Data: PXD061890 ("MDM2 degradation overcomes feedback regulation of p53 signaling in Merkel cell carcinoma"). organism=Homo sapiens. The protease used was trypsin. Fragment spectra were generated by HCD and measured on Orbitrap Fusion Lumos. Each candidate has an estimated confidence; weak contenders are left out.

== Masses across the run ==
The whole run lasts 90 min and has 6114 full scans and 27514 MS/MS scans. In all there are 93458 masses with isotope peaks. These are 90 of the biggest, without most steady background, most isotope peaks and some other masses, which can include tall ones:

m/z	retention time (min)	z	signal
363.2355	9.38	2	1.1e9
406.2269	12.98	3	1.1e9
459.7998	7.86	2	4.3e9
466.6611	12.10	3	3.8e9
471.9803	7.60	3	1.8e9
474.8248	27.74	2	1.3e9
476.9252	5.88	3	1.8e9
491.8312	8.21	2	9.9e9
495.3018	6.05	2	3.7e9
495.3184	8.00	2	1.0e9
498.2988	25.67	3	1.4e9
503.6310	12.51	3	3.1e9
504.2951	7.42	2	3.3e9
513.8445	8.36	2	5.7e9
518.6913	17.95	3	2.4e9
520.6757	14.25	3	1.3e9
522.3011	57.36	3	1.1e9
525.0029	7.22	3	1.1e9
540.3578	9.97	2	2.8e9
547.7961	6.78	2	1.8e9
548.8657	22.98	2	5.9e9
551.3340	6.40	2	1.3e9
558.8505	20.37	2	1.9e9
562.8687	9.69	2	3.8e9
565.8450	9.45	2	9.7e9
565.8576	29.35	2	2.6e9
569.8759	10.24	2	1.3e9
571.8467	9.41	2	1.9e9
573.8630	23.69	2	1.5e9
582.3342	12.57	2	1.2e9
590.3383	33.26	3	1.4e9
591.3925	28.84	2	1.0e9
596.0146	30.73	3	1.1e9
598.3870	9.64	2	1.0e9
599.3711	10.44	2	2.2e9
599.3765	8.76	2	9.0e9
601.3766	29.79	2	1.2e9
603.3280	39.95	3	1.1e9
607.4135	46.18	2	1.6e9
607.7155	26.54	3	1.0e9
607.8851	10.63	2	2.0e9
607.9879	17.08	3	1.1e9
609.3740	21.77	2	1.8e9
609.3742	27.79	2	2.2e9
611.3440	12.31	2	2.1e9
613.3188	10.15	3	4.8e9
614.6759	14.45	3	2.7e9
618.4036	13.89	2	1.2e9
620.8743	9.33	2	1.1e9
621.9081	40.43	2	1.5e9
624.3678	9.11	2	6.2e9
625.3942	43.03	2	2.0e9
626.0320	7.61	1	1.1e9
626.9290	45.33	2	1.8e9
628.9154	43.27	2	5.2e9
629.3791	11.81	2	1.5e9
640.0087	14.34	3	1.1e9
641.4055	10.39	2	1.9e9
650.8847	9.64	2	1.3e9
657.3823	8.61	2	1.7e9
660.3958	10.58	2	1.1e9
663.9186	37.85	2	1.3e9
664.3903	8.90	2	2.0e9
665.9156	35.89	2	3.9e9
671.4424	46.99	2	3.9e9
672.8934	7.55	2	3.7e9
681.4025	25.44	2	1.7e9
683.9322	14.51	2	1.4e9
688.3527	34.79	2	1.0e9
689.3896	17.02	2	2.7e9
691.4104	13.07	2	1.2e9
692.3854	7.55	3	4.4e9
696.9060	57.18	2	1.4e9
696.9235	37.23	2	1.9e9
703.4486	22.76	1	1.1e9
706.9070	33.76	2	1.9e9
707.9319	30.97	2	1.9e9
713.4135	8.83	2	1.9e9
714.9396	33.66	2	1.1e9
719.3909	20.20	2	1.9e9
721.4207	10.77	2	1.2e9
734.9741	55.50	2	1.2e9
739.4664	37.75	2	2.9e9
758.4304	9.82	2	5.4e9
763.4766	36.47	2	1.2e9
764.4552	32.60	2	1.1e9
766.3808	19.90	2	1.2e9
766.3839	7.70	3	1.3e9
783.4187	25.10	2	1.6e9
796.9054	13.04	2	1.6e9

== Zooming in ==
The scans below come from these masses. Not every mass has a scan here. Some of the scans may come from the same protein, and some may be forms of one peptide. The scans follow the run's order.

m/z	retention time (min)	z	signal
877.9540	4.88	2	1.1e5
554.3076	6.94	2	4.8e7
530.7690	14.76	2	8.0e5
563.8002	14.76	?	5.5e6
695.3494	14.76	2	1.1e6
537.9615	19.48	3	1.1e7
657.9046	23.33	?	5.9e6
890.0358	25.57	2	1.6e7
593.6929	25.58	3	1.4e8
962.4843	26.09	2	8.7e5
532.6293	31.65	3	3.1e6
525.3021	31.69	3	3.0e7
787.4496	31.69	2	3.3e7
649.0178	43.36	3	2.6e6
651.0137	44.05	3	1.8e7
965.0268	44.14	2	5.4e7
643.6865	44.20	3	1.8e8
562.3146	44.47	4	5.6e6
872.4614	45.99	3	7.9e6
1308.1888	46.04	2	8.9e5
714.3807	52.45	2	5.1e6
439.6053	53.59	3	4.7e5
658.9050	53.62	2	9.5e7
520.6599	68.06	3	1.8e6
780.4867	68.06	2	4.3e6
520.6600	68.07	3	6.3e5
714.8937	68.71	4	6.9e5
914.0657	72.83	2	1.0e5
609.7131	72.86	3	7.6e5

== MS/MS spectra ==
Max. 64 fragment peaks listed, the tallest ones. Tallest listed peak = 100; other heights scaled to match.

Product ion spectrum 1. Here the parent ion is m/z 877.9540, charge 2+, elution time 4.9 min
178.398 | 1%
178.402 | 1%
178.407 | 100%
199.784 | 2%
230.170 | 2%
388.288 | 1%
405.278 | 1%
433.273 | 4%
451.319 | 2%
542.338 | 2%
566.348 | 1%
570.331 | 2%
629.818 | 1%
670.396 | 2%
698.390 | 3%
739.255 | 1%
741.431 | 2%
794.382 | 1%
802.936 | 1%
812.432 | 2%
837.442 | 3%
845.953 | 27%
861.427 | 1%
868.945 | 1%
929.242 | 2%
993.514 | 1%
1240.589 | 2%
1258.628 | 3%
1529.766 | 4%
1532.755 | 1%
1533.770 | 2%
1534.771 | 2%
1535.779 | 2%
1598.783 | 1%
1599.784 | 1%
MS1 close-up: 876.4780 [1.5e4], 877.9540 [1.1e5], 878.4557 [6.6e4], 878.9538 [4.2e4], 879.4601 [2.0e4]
Peak annotations: 451.32: y1+ +K(tmtpro); 566.35: y2+ +D; 433.27: b1+ +(tmtpro)-Q; 570.33: b2+ +H; 698.39: b3+ +Q; 812.43: b4+ +N; 993.51: y6-CH4SO+; 1258.63: y8-CH4SO+; 1240.59: b8-CH4SO+; 405.28: a1+; 542.34: a2+; 670.40: a3+; 845.95: prec-CH4SO++; 868.95: prec-H2O++
Interpretation: (tmtpro)-QHQNTM(ox)EDK(tmtpro), strong
From: DNA-dependent protein kinase catalytic subunit (PRKDC, P78527)

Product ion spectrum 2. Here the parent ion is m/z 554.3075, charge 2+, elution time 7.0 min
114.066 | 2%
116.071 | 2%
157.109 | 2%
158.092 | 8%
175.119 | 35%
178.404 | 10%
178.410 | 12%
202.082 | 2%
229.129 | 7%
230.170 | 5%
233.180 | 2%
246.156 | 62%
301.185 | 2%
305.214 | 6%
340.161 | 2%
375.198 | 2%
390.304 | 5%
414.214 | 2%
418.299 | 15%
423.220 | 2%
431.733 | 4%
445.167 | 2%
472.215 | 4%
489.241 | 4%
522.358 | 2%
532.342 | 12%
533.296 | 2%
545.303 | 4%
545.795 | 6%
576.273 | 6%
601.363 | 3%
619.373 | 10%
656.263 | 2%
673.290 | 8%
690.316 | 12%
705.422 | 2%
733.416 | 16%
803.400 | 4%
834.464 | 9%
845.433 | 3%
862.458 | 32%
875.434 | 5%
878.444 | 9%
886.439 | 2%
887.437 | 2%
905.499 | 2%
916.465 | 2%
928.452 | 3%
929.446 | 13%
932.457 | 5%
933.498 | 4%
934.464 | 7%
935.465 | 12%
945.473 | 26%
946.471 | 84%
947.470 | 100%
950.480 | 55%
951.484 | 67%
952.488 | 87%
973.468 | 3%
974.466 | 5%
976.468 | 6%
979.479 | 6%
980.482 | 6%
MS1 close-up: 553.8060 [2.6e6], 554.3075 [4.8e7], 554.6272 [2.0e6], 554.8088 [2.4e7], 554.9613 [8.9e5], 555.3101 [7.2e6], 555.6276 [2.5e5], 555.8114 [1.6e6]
Peak annotations: 175.12: y1+ +R; 246.16: y2+ +A; 375.20: y3+ +E; 489.24: y4+ +N; 576.27: y5+ +S; 690.32: y6+ +N; 418.30: b1+ +(tmtpro)-L; 532.34: b2+ +N; 619.37: b3+ +S; 733.42: b4+ +N; 862.46: b5+ +E; 933.50: b6+ +A; 157.11: y1-H2O+; 158.09: y1-NH3+; 229.13: y2-NH3+; 472.22: y4-NH3+; 673.29: y6-NH3+; 601.36: b3-H2O+; 845.43: b5-NH3+; 916.47: b6-NH3+; 390.30: a1+; 705.42: a4+; 834.46: a5+; 905.50: a6+; 545.30: prec-H2O++; 545.80: prec-NH3++; 445.17: NSNE internal; 305.21: cleaved tag
Interpretation: (tmtpro)-LNSNEAR, very strong
From: DNA-dependent protein kinase catalytic subunit (PRKDC, P78527)

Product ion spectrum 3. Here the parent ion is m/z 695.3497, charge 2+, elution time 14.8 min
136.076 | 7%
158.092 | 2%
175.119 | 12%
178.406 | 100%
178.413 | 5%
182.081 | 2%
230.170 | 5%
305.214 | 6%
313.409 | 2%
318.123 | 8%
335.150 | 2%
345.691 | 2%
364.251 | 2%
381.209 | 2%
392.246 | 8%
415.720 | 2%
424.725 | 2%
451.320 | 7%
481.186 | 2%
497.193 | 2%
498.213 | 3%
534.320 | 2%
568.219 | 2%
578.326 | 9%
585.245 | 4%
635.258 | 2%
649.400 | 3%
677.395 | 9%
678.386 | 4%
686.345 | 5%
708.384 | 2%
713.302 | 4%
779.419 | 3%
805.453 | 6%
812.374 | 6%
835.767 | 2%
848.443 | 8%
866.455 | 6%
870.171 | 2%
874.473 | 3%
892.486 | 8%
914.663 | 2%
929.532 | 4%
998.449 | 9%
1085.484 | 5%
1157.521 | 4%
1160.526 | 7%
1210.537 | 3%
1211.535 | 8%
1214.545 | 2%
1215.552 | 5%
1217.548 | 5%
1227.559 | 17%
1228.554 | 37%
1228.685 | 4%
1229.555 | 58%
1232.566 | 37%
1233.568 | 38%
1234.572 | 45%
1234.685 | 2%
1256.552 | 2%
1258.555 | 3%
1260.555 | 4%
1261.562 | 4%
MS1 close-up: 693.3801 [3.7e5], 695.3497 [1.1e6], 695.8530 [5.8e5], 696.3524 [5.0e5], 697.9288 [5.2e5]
Peak annotations: 175.12: y1+ +R; 335.15: y2+ +C(cam); 498.21: y3+ +Y; 585.25: y4+ +S; 713.30: y5+ +Q; 812.37: y6+ +V; 998.45: y7+ +W; 392.25: b1+ +(tmtpro)-S; 578.33: b2+ +W; 677.40: b3+ +V; 805.45: b4+ +Q; 892.49: b5+ +S; 158.09: y1-NH3+; 318.12: y2-NH3+; 481.19: y3-NH3+; 568.22: y4-NH3+; 874.47: b5-H2O+; 364.25: a1+; 649.40: a3+; 686.35: prec-H2O++; 136.08: imm Y; 305.21: cleaved tag
Interpretation: (tmtpro)-SWVQSYC(cam)R, very strong
From: DNA-dependent protein kinase catalytic subunit (PRKDC, P78527)

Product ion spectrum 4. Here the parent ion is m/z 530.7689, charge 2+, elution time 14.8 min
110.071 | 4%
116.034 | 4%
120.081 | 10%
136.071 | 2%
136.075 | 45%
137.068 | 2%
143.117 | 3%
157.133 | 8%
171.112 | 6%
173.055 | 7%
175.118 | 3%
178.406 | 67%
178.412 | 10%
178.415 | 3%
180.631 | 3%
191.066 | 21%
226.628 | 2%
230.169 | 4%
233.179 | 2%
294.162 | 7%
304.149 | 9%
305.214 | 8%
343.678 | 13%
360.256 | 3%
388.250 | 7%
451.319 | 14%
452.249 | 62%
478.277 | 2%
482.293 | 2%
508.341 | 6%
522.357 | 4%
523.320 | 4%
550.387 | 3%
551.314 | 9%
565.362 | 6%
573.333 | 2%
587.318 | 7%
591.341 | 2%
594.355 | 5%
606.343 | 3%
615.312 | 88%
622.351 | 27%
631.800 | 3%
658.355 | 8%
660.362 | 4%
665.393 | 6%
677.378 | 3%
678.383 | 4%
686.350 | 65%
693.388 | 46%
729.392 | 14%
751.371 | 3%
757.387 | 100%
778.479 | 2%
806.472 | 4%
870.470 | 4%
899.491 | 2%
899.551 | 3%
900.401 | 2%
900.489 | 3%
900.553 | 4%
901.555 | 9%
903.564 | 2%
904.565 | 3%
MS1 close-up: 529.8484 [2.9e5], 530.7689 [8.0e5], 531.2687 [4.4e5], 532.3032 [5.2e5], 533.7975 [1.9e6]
Peak annotations: 191.07: y2+ +GD; 304.15: y3+ +L; 452.25: b1+ +(tmtpro)-M(ox); 615.31: b2+ +Y; 686.35: b3+ +A; 757.39: b4+ +A; 870.47: b5+ +L; 116.03: y1-H2O+; 173.06: y2-H2O+; 551.31: b2-CH4SO+; 622.35: b3-CH4SO+; 693.39: b4-CH4SO+; 806.47: b5-CH4SO+; 587.32: a2+; 658.36: a3+; 729.39: a4+; 143.12: LG-CO internal; 171.11: LG internal; 136.08: imm Y; 305.21: cleaved tag
Interpretation: (tmtpro)-M(ox)YAALGD, strong
From: DNA-dependent protein kinase catalytic subunit (PRKDC, P78527)

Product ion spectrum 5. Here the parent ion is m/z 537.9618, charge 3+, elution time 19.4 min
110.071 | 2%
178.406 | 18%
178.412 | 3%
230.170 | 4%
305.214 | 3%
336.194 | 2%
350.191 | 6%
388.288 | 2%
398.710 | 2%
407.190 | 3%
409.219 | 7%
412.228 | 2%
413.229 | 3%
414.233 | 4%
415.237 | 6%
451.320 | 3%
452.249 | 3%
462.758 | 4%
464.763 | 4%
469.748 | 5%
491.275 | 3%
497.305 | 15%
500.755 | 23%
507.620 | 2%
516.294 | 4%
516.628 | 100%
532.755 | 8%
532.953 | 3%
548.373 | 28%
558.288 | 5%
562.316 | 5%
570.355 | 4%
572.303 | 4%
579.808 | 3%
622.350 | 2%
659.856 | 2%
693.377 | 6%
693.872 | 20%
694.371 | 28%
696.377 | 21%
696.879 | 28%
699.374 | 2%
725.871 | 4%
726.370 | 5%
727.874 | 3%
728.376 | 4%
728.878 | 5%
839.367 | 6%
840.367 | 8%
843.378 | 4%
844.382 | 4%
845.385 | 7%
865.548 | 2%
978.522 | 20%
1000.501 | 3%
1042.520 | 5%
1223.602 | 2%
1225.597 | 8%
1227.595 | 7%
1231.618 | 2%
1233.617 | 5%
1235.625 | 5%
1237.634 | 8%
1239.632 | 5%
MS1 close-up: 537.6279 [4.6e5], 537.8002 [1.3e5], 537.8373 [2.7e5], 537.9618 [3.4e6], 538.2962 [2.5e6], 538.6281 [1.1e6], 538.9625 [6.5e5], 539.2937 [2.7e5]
Peak annotations: nothing assigned
Interpretation: unidentified

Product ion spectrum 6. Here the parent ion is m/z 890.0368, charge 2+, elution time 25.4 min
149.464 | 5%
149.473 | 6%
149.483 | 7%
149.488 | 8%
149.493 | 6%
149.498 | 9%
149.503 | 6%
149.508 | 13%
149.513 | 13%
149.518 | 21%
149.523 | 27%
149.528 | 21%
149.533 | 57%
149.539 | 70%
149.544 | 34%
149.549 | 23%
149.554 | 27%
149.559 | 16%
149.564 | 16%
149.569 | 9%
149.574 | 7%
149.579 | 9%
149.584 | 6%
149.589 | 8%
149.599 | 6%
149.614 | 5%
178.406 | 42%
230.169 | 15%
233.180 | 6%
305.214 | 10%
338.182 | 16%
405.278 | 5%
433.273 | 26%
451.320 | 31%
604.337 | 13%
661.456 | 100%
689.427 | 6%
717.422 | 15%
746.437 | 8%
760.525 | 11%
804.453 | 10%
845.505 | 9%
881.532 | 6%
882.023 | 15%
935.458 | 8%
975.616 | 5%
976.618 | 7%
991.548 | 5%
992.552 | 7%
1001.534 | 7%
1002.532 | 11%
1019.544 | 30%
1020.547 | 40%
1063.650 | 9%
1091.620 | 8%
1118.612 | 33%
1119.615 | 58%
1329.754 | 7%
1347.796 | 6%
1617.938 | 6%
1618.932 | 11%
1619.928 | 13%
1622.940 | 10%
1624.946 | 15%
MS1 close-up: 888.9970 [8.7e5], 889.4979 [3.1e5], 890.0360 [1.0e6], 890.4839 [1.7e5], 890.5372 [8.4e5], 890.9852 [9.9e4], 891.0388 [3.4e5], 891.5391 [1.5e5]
Peak annotations: 451.32: y1+ +K(tmtpro); 661.46: y3+ +PL; 760.53: y4+ +V; 975.62: y6+ +SQ; 433.27: b1+ +(tmtpro)-Q; 604.34: b3+ +GN; 717.42: b4+ +L; 804.45: b5+ +S; 1019.54: b7+ +SQ; 1118.61: b8+ +V; 1001.53: b7-H2O+; 405.28: a1+; 689.43: a4+; 991.55: a7+; 305.21: cleaved tag; 992.55: a7+ isotope
Interpretation: (tmtpro)-QGNLSSQVPLK(tmtpro), very strong
From: DNA-dependent protein kinase catalytic subunit (PRKDC, P78527)

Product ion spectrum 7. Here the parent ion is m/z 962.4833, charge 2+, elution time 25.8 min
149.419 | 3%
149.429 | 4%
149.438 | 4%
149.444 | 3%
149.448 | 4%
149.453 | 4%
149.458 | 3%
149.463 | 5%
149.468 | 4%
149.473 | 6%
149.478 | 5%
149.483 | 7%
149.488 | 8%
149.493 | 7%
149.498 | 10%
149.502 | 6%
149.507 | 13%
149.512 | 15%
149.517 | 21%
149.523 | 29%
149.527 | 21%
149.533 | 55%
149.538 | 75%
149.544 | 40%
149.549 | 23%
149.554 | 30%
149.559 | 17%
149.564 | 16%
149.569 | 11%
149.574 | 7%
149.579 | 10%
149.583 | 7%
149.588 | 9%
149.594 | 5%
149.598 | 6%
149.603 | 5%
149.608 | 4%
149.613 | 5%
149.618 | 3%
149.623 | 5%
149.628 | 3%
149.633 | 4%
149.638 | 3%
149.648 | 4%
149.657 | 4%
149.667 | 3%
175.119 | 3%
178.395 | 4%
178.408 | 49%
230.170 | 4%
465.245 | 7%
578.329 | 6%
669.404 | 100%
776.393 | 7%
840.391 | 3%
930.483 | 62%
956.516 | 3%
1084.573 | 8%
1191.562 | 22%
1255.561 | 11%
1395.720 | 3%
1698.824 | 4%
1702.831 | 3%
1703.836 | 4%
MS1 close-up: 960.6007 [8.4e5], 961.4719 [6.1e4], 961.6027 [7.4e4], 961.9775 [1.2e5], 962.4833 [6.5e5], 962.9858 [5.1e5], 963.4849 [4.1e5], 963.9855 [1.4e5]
Peak annotations: 175.12: y1+ +R; 669.40: y6+; 956.52: y9+ +ATD; 1084.57: y10+ +Q; 465.25: b1+ +(tmtpro)-C(cam); 578.33: b2+ +L; 840.39: b4+ +M(ox)D; 1255.56: b8+; 1395.72: y13-CH4SO+; 776.39: b4-CH4SO+; 1191.56: b8-CH4SO+; 930.48: prec-CH4SO++
Interpretation: (tmtpro)-C(cam)LM(ox)DQATDPNILGR, strong
From: DNA-dependent protein kinase catalytic subunit (PRKDC, P78527)

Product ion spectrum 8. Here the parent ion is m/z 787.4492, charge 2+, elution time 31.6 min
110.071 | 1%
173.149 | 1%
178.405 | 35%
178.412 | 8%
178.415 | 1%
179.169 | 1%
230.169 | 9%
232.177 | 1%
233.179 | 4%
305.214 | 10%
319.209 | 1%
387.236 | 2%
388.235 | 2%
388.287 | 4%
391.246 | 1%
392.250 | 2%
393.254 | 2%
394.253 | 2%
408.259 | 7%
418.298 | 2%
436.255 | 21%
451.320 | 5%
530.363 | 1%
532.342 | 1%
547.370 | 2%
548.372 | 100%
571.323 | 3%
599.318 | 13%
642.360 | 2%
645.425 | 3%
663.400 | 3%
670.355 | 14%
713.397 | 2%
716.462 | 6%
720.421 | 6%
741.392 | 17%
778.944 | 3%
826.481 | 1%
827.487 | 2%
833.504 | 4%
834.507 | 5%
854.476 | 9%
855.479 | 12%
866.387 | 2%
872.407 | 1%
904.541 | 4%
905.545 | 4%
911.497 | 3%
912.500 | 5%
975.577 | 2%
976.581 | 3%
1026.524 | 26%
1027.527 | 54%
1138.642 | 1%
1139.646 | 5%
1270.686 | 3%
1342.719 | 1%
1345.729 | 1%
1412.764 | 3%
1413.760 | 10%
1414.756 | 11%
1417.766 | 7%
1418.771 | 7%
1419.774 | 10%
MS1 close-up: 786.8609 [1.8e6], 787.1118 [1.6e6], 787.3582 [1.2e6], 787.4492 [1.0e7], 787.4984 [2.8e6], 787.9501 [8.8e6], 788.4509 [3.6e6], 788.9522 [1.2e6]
Peak annotations: 451.32: y1+ +K(tmtpro); 548.37: y2+ +P; 663.40: y3+ +D; 720.42: y4+ +G; 833.50: y5+ +L; 904.54: y6+ +A; 975.58: y7+ +A; 1138.64: y8+ +Y; 436.26: b1+ +(tmtpro)-M; 599.32: b2+ +Y; 670.36: b3+ +A; 741.39: b4+ +A; 854.48: b5+ +L; 911.50: b6+ +G; 1026.52: b7+ +D; 530.36: y2-H2O+; 408.26: a1+; 571.32: a2+; 642.36: a3+; 713.40: a4+; 826.48: a5+; 305.21: cleaved tag
Interpretation: (tmtpro)-MYAALGDPK(tmtpro), very strong
From: DNA-dependent protein kinase catalytic subunit (PRKDC, P78527)

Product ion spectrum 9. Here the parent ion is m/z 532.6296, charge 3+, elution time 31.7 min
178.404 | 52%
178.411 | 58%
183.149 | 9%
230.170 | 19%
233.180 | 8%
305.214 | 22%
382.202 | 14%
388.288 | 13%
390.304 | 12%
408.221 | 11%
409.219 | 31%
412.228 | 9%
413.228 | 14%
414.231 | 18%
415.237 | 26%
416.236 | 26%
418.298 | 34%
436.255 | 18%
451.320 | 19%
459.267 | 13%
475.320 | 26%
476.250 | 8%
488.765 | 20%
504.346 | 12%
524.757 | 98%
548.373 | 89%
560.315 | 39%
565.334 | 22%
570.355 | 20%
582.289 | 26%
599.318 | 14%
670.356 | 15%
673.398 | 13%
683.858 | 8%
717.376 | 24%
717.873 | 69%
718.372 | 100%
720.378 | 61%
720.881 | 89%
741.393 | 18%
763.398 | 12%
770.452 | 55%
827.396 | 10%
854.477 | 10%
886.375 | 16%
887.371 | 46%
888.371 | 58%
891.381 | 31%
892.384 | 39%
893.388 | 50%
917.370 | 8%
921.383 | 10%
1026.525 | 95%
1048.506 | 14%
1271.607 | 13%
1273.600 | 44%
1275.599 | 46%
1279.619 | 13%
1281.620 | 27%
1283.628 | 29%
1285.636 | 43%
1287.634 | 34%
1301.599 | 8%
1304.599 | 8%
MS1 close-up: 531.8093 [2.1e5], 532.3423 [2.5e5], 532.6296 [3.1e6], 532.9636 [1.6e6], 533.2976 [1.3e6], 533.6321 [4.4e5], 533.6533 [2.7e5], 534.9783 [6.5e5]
Peak annotations: 451.32: y1+ +K(tmtpro); 548.37: y2+ +P; 436.26: b1+ +(tmtpro)-M; 599.32: b2+ +Y; 670.36: b3+ +A; 741.39: b4+ +A; 854.48: b5+ +L; 1048.51: b7+ +GD(na); 305.21: cleaved tag
Interpretation: (tmtpro)-MYAALGDPK(tmtpro) + a sodium ion in place of a proton (+21.982 Da) (site open), weak
From: DNA-dependent protein kinase catalytic subunit (PRKDC, P78527), if the peptide is right

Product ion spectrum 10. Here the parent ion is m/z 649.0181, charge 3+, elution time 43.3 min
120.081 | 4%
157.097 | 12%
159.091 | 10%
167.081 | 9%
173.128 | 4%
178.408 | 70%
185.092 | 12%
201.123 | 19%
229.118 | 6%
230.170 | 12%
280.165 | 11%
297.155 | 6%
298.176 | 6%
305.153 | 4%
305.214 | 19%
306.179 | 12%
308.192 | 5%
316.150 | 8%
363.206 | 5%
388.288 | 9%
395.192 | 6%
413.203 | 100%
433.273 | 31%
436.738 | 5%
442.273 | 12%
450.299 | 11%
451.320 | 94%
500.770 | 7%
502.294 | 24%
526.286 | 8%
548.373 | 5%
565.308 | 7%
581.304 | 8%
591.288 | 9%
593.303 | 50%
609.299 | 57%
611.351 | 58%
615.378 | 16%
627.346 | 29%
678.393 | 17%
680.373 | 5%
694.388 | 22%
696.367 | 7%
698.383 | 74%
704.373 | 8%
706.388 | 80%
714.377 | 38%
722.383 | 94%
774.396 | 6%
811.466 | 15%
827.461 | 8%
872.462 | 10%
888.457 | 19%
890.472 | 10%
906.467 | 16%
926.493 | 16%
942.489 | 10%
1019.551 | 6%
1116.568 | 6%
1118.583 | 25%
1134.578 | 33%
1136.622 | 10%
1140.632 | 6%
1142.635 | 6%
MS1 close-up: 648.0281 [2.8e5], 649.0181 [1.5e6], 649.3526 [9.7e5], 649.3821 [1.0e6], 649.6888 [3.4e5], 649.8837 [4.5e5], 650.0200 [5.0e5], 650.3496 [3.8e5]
Peak annotations: 451.32: y1+ +K(tmtpro); 611.35: y2+ +C(cam); 306.18: y2++; 698.38: y3+ +S; 811.47: y4+ +L; 926.49: y5+ +D; 433.27: b1+ +(tmtpro)-Q; 593.30: b2+ +C(cam); 706.39: b3+ +L; 906.47: b5+ +P(ox)S; 1019.55: b6+ +L; 1134.58: b7+ +D; 680.37: y3-H2O+; 888.46: b5-H2O+; 1116.57: b7-H2O+; 565.31: a2+; 678.39: a3+; 173.13: SL-CO internal; 201.12: SL internal; 229.12: LD internal; 316.15: SLD internal; 305.21: cleaved tag
Interpretation: (tmtpro)-QC(cam)LP(ox)SLDLSC(cam)K(tmtpro), moderate
From: DNA-dependent protein kinase catalytic subunit (PRKDC, P78527), if the peptide is right

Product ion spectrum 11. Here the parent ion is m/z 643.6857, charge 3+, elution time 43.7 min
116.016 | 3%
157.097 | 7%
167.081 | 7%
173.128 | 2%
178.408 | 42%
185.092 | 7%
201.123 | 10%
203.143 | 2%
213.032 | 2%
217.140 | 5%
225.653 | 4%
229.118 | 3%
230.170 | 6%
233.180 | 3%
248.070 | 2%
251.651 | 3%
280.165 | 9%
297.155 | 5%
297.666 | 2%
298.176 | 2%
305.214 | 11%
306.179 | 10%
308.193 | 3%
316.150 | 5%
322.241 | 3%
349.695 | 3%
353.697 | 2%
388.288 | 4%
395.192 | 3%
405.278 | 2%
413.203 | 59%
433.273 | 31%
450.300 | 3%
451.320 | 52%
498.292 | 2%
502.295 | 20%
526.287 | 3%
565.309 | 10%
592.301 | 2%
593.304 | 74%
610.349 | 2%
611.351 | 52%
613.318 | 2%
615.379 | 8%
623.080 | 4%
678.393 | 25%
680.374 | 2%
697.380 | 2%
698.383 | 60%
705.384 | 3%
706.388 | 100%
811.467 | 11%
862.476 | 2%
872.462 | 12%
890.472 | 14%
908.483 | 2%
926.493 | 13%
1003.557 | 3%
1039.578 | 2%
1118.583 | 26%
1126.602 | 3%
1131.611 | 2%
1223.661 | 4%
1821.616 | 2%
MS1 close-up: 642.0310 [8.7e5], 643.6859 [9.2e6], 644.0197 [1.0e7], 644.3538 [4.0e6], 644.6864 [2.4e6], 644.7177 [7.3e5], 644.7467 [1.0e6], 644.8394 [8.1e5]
Peak annotations: 451.32: y1+ +K(tmtpro); 611.35: y2+ +C(cam); 306.18: y2++; 698.38: y3+ +S; 349.70: y3++; 811.47: y4+ +L; 926.49: y5+ +D; 1039.58: y6+ +L; 1126.60: y7+ +S; 1223.66: y8+ +P; 433.27: b1+ +(tmtpro)-Q; 593.30: b2+ +C(cam); 706.39: b3+ +L; 890.47: b5+ +PS; 1003.56: b6+ +L; 1118.58: b7+ +D; 297.67: y2-NH3++; 680.37: y3-H2O+; 908.48: y5-H2O+; 872.46: b5-H2O+; 405.28: a1+; 565.31: a2+; 678.39: a3+; 862.48: a5+; 157.10: PS-CO internal; 167.08: PS-H2O internal; 173.13: SL-CO internal; 185.09: PS internal; 201.12: SL internal; 229.12: LD internal; 248.07: SC(cam) internal; 280.17: LPS-H2O internal; 298.18: LPS internal; 316.15: SLD internal; 413.20: PSLD internal; 526.29: PSLDL internal; 613.32: PSLDLS internal; 305.21: cleaved tag
Interpretation: (tmtpro)-QC(cam)LPSLDLSC(cam)K(tmtpro), very strong
From: DNA-dependent protein kinase catalytic subunit (PRKDC, P78527)

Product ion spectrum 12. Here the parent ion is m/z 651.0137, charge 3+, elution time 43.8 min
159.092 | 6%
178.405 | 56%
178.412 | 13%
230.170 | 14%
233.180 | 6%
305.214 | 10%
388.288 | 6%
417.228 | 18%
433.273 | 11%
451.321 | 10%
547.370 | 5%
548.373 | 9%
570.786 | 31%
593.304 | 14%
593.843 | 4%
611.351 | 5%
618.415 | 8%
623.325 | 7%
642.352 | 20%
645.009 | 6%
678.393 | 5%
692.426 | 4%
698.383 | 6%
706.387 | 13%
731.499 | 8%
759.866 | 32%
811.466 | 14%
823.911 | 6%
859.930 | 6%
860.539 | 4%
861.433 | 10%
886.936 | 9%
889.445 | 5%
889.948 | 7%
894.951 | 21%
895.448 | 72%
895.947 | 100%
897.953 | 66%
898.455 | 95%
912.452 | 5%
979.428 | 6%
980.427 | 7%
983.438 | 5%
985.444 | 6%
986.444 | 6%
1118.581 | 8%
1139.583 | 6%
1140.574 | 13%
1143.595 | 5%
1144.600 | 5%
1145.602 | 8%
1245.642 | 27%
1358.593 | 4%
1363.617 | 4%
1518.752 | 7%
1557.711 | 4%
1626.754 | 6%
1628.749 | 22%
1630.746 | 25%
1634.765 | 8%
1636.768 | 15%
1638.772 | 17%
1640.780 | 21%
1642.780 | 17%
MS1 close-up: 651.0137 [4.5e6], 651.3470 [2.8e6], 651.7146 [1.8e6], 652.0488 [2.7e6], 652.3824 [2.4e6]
Peak annotations: 451.32: y1+ +K(tmtpro); 611.35: y2+ +C(cam); 698.38: y3+ +S; 811.47: y4+ +L; 1245.64: y8+; 623.33: y8++; 1518.75: y10+ +C(cam)L; 433.27: b1+ +(tmtpro)-Q; 593.30: b2+ +C(cam); 706.39: b3+ +L; 1140.57: b7+; 678.39: a3+; 645.01: prec-H2O+++; 305.21: cleaved tag
Interpretation: (tmtpro)-QC(cam)LPSLDLSC(cam)K(tmtpro) + a sodium ion in place of a proton (+21.982 Da) (site open), weak
From: DNA-dependent protein kinase catalytic subunit (PRKDC, P78527), if the peptide is right

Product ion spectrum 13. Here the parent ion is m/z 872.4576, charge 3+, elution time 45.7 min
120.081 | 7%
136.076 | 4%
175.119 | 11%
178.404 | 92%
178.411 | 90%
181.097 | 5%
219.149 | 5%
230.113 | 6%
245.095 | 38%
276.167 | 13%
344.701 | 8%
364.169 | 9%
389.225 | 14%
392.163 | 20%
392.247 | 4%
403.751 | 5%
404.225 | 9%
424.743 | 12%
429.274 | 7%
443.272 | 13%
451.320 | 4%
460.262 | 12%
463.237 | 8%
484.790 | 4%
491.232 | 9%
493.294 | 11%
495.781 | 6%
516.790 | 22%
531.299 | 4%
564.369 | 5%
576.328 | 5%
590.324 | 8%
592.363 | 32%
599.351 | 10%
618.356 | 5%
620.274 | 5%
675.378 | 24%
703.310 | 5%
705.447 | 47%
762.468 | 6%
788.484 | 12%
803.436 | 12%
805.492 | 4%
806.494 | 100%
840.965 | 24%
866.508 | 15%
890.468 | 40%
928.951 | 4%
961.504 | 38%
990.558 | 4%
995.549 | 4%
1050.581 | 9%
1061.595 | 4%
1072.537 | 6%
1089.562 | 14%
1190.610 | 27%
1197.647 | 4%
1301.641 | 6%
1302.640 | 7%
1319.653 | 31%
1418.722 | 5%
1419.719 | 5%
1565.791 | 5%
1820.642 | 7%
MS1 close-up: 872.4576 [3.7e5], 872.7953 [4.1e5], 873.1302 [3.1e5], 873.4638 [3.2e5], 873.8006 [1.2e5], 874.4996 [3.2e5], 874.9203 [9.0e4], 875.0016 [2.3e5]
Peak annotations: 175.12: y1+ +R; 276.17: y2+ +T; 404.23: y3+ +Q; 618.36: y5+ +TL; 675.38: y6+ +G; 803.44: y7+ +Q; 890.47: y8+ +S; 961.50: y9+ +A; 1089.56: y10+ +Q; 1190.61: y11+ +T; 1319.65: y12+ +E; 1418.72: y13+ +V; 1565.79: y14+ +F; 392.25: b1+ +(tmtpro)-S; 493.29: b2+ +T; 592.36: b3+ +V; 705.45: b4+ +L; 806.49: b5+ +T; 1050.58: b7+ +PM(ox); 1197.65: b8+ +F; 1072.54: y10-NH3+; 1301.64: y12-H2O+; 788.48: b5-H2O+; 564.37: a3+; 230.11: TQ internal; 245.10: PM(ox) internal; 392.16: PM(ox)F internal; 491.23: PM(ox)FV internal; 620.27: PM(ox)FVE internal; 120.08: imm F; 1302.64: y12-H2O+ isotope; 1419.72: y13+ isotope
Interpretation: (tmtpro)-STVLTPM(ox)FVETQASQGTLQTR, very strong
From: DNA-dependent protein kinase catalytic subunit (PRKDC, P78527)

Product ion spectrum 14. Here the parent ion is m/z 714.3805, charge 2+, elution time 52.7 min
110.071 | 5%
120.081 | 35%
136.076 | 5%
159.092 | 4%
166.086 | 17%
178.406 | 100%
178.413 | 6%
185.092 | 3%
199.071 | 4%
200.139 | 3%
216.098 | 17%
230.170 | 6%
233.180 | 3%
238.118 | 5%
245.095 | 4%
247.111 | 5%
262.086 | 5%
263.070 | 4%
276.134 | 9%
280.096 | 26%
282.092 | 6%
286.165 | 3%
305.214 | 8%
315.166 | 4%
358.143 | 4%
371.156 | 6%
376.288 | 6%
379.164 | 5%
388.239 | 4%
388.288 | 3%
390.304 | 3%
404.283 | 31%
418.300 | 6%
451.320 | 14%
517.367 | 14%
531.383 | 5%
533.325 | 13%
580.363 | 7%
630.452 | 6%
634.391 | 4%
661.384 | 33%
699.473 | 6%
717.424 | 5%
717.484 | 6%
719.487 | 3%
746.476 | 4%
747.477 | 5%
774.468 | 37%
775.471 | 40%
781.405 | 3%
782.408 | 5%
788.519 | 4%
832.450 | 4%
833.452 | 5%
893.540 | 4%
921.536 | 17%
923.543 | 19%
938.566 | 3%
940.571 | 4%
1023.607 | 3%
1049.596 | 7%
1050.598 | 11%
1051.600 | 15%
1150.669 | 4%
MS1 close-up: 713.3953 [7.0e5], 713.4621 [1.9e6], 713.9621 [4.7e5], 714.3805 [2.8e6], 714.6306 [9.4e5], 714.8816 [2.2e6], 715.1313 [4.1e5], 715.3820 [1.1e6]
Peak annotations: 280.10: y2+ +M(ox)N; 379.16: y3+ +V; 404.28: b1+ +(tmtpro)-V; 533.33: b2+ +E; 661.38: b3+ +Q; 774.47: b4+ +L; 921.54: b5+ +F; 1049.60: b6+ +Q; 216.10: y2-CH4SO+; 262.09: y2-H2O+; 263.07: y2-NH3+; 315.17: y3-CH4SO+; 376.29: a1+; 746.48: a4+; 893.54: a5+; 120.08: imm F; 305.21: cleaved tag
Interpretation: (tmtpro)-VEQLFQVM(ox)N, very strong
From: DNA-dependent protein kinase catalytic subunit (PRKDC, P78527)

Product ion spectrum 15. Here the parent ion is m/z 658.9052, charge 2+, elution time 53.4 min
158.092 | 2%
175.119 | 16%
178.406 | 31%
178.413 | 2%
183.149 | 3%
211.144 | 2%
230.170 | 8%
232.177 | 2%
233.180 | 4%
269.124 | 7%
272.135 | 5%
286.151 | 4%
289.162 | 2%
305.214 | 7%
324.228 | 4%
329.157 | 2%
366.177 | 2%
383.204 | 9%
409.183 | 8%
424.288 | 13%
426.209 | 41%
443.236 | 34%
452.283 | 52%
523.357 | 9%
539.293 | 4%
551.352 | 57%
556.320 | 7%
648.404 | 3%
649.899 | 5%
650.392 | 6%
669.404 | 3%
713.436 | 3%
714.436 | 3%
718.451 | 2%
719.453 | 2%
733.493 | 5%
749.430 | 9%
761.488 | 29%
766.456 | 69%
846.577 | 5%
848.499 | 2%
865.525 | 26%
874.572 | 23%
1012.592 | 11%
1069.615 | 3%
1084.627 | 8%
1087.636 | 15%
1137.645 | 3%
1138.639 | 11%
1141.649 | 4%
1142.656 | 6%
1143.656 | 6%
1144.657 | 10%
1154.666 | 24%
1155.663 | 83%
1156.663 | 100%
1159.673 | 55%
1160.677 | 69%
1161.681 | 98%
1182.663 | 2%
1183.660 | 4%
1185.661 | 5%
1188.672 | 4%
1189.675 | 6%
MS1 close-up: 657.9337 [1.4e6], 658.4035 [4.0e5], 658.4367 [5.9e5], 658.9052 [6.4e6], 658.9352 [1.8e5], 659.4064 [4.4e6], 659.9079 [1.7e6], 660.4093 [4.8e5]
Peak annotations: 175.12: y1+ +R; 289.16: y2+ +N; 443.24: y4+ +PG; 556.32: y5+ +L; 669.40: y6+ +L; 766.46: y7+ +P; 865.53: y8+ +V; 452.28: b1+ +(tmtpro)-F; 551.35: b2+ +V; 648.40: b3+ +P; 761.49: b4+ +L; 874.57: b5+ +L; 158.09: y1-NH3+; 272.14: y2-NH3+; 329.16: y3-NH3+; 426.21: y4-NH3+; 539.29: y5-NH3+; 749.43: y7-NH3+; 848.50: y8-NH3+; 424.29: a1+; 523.36: a2+; 733.49: a4+; 846.58: a5+; 649.90: prec-H2O++; 650.39: prec-NH3++; 269.12: PGN internal; 324.23: PLL internal; 305.21: cleaved tag
Interpretation: (tmtpro)-FVPLLPGNR, very strong
From: DNA-dependent protein kinase catalytic subunit (PRKDC, P78527)

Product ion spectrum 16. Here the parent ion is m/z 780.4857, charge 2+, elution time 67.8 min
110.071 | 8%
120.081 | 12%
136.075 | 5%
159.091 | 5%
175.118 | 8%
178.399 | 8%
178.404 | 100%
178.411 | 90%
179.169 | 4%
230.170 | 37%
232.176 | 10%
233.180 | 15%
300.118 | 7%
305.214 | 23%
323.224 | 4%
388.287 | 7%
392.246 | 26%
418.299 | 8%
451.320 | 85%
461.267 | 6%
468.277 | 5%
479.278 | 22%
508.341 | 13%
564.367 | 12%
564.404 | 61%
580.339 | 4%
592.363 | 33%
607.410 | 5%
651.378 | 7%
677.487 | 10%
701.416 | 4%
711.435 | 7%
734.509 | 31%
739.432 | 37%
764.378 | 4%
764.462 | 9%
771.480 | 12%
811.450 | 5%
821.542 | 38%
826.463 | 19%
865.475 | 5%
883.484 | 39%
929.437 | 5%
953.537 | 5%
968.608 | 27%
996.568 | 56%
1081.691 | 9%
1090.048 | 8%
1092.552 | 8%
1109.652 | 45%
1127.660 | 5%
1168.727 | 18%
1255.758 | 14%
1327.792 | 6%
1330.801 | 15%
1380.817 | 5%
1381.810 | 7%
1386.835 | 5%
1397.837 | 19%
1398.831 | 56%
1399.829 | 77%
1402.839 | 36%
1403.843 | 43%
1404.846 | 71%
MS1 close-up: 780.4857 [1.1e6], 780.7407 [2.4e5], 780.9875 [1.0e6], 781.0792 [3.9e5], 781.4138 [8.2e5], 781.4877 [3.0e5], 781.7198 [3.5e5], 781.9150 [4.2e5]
Peak annotations: 451.32: y1+ +K(tmtpro); 564.40: y2+ +L; 677.49: y3+ +I; 734.51: y4+ +G; 821.54: y5+ +S; 968.61: y6+ +F; 1081.69: y7+ +L; 1168.73: y8+ +S; 392.25: b1+ +(tmtpro)-S; 479.28: b2+ +S; 592.36: b3+ +L; 739.43: b4+ +F; 826.46: b5+ +S; 883.48: b6+ +G; 996.57: b7+ +I; 1109.65: b8+ +L; 461.27: b2-H2O+; 865.48: b6-H2O+; 564.37: a3+; 711.44: a4+; 771.48: prec-H2O++; 120.08: imm F; 305.21: cleaved tag
Interpretation: (tmtpro)-SSLFSGILK(tmtpro), very strong
From: DNA-dependent protein kinase catalytic subunit (PRKDC, P78527)

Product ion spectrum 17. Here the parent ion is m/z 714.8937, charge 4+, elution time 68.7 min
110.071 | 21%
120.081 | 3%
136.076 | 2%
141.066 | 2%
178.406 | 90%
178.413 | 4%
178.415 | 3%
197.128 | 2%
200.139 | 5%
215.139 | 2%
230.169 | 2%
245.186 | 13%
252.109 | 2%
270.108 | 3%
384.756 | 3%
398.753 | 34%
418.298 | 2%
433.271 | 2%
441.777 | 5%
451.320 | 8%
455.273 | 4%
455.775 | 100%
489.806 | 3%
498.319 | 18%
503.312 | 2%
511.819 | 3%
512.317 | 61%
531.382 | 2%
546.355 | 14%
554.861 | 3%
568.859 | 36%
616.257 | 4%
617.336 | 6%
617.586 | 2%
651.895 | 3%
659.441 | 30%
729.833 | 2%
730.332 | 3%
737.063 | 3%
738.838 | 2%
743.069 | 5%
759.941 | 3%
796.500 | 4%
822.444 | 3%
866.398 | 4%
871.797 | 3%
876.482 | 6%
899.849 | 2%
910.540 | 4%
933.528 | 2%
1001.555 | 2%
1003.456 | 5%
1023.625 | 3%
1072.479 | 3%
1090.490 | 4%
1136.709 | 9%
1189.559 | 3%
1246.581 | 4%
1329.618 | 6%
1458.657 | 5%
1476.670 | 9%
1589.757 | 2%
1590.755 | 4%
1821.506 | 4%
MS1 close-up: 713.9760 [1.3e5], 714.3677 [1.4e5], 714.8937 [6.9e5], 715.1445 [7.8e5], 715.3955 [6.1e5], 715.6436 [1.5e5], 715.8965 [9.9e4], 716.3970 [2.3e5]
Peak annotations: 245.19: y2+ +LL; 433.27: b2+ +(tmtpro)-AG; 546.36: b3+ +L; 659.44: b4+ +L; 796.50: b5+ +H; 398.75: b5++; 910.54: b6+ +N; 455.78: b6++; 1023.63: b7+ +I; 512.32: b7++; 1136.71: b8+ +L; 568.86: b8++; 876.48: b14++; 1001.56: b16++ +LH; 503.31: b7-H2O++; 651.90: b10-H2O++; 252.11: HN internal; 616.26: PSQSTD internal; 110.07: imm H
Interpretation: (tmtpro)-AGLLHNILPSQSTDLHHSVGTELL, strong
From: DNA-dependent protein kinase catalytic subunit (PRKDC, P78527)

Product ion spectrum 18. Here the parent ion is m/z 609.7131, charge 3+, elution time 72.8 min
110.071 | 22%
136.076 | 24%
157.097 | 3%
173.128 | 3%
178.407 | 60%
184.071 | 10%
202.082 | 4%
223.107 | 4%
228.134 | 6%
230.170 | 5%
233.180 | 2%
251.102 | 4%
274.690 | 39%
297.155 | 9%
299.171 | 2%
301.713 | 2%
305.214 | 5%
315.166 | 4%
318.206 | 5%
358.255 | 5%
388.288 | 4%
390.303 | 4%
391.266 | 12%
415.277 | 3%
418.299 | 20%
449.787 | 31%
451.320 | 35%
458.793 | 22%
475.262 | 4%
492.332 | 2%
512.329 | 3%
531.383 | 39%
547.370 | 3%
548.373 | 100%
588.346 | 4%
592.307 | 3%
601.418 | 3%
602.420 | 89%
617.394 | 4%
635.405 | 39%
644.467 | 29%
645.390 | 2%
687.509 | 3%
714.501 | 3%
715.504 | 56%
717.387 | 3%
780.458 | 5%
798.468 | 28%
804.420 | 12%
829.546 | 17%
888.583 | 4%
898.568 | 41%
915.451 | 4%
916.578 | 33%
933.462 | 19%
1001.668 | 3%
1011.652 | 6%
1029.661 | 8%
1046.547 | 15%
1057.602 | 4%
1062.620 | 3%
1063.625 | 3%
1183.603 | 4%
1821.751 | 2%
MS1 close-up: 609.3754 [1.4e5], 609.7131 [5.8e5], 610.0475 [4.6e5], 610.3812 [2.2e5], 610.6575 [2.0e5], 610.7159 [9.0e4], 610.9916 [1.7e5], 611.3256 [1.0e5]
Peak annotations: 451.32: y1+ +K(tmtpro); 548.37: y2+ +P; 274.69: y2++; 635.41: y3+ +S; 318.21: y3++; 798.47: y4+ +Y; 418.30: b1+ +(tmtpro)-L; 531.38: b2+ +L; 602.42: b3+ +A; 715.50: b4+ +L; 829.55: b5+ +N; 916.58: b6+ +S; 1029.66: b7+ +L; 617.39: y3-H2O+; 780.46: y4-H2O+; 898.57: b6-H2O+; 1011.65: b7-H2O+; 390.30: a1+; 687.51: a4+; 888.58: a6+; 1001.67: a7+; 184.07: NS-H2O internal; 202.08: NS internal; 223.11: YS-CO internal; 228.13: LN internal; 251.10: YS internal; 297.16: LNS-H2O internal; 299.17: ALN internal; 315.17: LNS internal; 136.08: imm Y; 305.21: cleaved tag
Interpretation: (tmtpro)-LLALNSLYSPK(tmtpro), very strong
From: DNA-dependent protein kinase catalytic subunit (PRKDC, P78527)

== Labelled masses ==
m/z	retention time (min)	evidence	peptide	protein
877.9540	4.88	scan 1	(tmtpro)-QHQNTM(ox)EDK(tmtpro)	PRKDC
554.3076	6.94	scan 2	(tmtpro)-LNSNEAR	PRKDC
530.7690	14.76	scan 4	(tmtpro)-M(ox)YAALGD	PRKDC
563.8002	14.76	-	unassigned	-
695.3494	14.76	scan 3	(tmtpro)-SWVQSYC(cam)R	PRKDC
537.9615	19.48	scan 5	unassigned	-
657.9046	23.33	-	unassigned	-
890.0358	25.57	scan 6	(tmtpro)-QGNLSSQVPLK(tmtpro)	PRKDC
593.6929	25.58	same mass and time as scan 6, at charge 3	(tmtpro)-QGNLSSQVPLK(tmtpro)	PRKDC
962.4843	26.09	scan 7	(tmtpro)-C(cam)LM(ox)DQATDPNILGR	PRKDC
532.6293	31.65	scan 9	(tmtpro)-MYAALGDPK(tmtpro), carrying a sodium ion in place of a proton (+21.982 Da) at an undetermined site (only a guess)	PRKDC, if the peptide is right
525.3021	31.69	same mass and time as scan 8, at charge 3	(tmtpro)-MYAALGDPK(tmtpro)	PRKDC
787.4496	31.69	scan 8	(tmtpro)-MYAALGDPK(tmtpro)	PRKDC
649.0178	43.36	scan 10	(tmtpro)-QC(cam)LP(ox)SLDLSC(cam)K(tmtpro) (uncertain)	PRKDC, if the peptide is right
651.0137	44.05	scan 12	(tmtpro)-QC(cam)LPSLDLSC(cam)K(tmtpro) and a sodium ion in place of a proton (+21.982 Da), position not fixed by the fragments (only a guess)	PRKDC, if the peptide is right
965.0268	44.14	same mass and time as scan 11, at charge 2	(tmtpro)-QC(cam)LPSLDLSC(cam)K(tmtpro)	PRKDC
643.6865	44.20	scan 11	(tmtpro)-QC(cam)LPSLDLSC(cam)K(tmtpro)	PRKDC
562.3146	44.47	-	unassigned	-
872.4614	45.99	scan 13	(tmtpro)-STVLTPM(ox)FVETQASQGTLQTR	PRKDC
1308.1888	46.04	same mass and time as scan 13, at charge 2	(tmtpro)-STVLTPM(ox)FVETQASQGTLQTR	PRKDC
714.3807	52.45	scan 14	(tmtpro)-VEQLFQVM(ox)N	PRKDC
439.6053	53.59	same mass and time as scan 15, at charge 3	(tmtpro)-FVPLLPGNR	PRKDC
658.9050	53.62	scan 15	(tmtpro)-FVPLLPGNR	PRKDC
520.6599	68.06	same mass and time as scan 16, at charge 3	(tmtpro)-SSLFSGILK(tmtpro)	PRKDC
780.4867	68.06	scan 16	(tmtpro)-SSLFSGILK(tmtpro)	PRKDC
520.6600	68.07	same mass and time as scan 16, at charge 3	(tmtpro)-SSLFSGILK(tmtpro)	PRKDC
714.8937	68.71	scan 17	(tmtpro)-AGLLHNILPSQSTDLHHSVGTELL	PRKDC
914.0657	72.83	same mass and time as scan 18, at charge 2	(tmtpro)-LLALNSLYSPK(tmtpro)	PRKDC
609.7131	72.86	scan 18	(tmtpro)-LLALNSLYSPK(tmtpro)	PRKDC

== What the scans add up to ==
- Scans 1, 2, 3, 4, 6, 7, 8, 11, 13, 14, 15, 16, 17 and 18: 14 peptides of DNA-dependent protein kinase catalytic subunit (PRKDC, P78527). These scans cover residues 1194-1202, 1461-1484, 1498-1508, 2351-2359, 2539-2549, 2599-2619, 2810-2818, 3148-3158, 3275-3282, 3456-3462, 3613-3621, 3764-3772 and 4106-4119 of its 4128 residues. Scans 9, 10 and 12 may belong here too.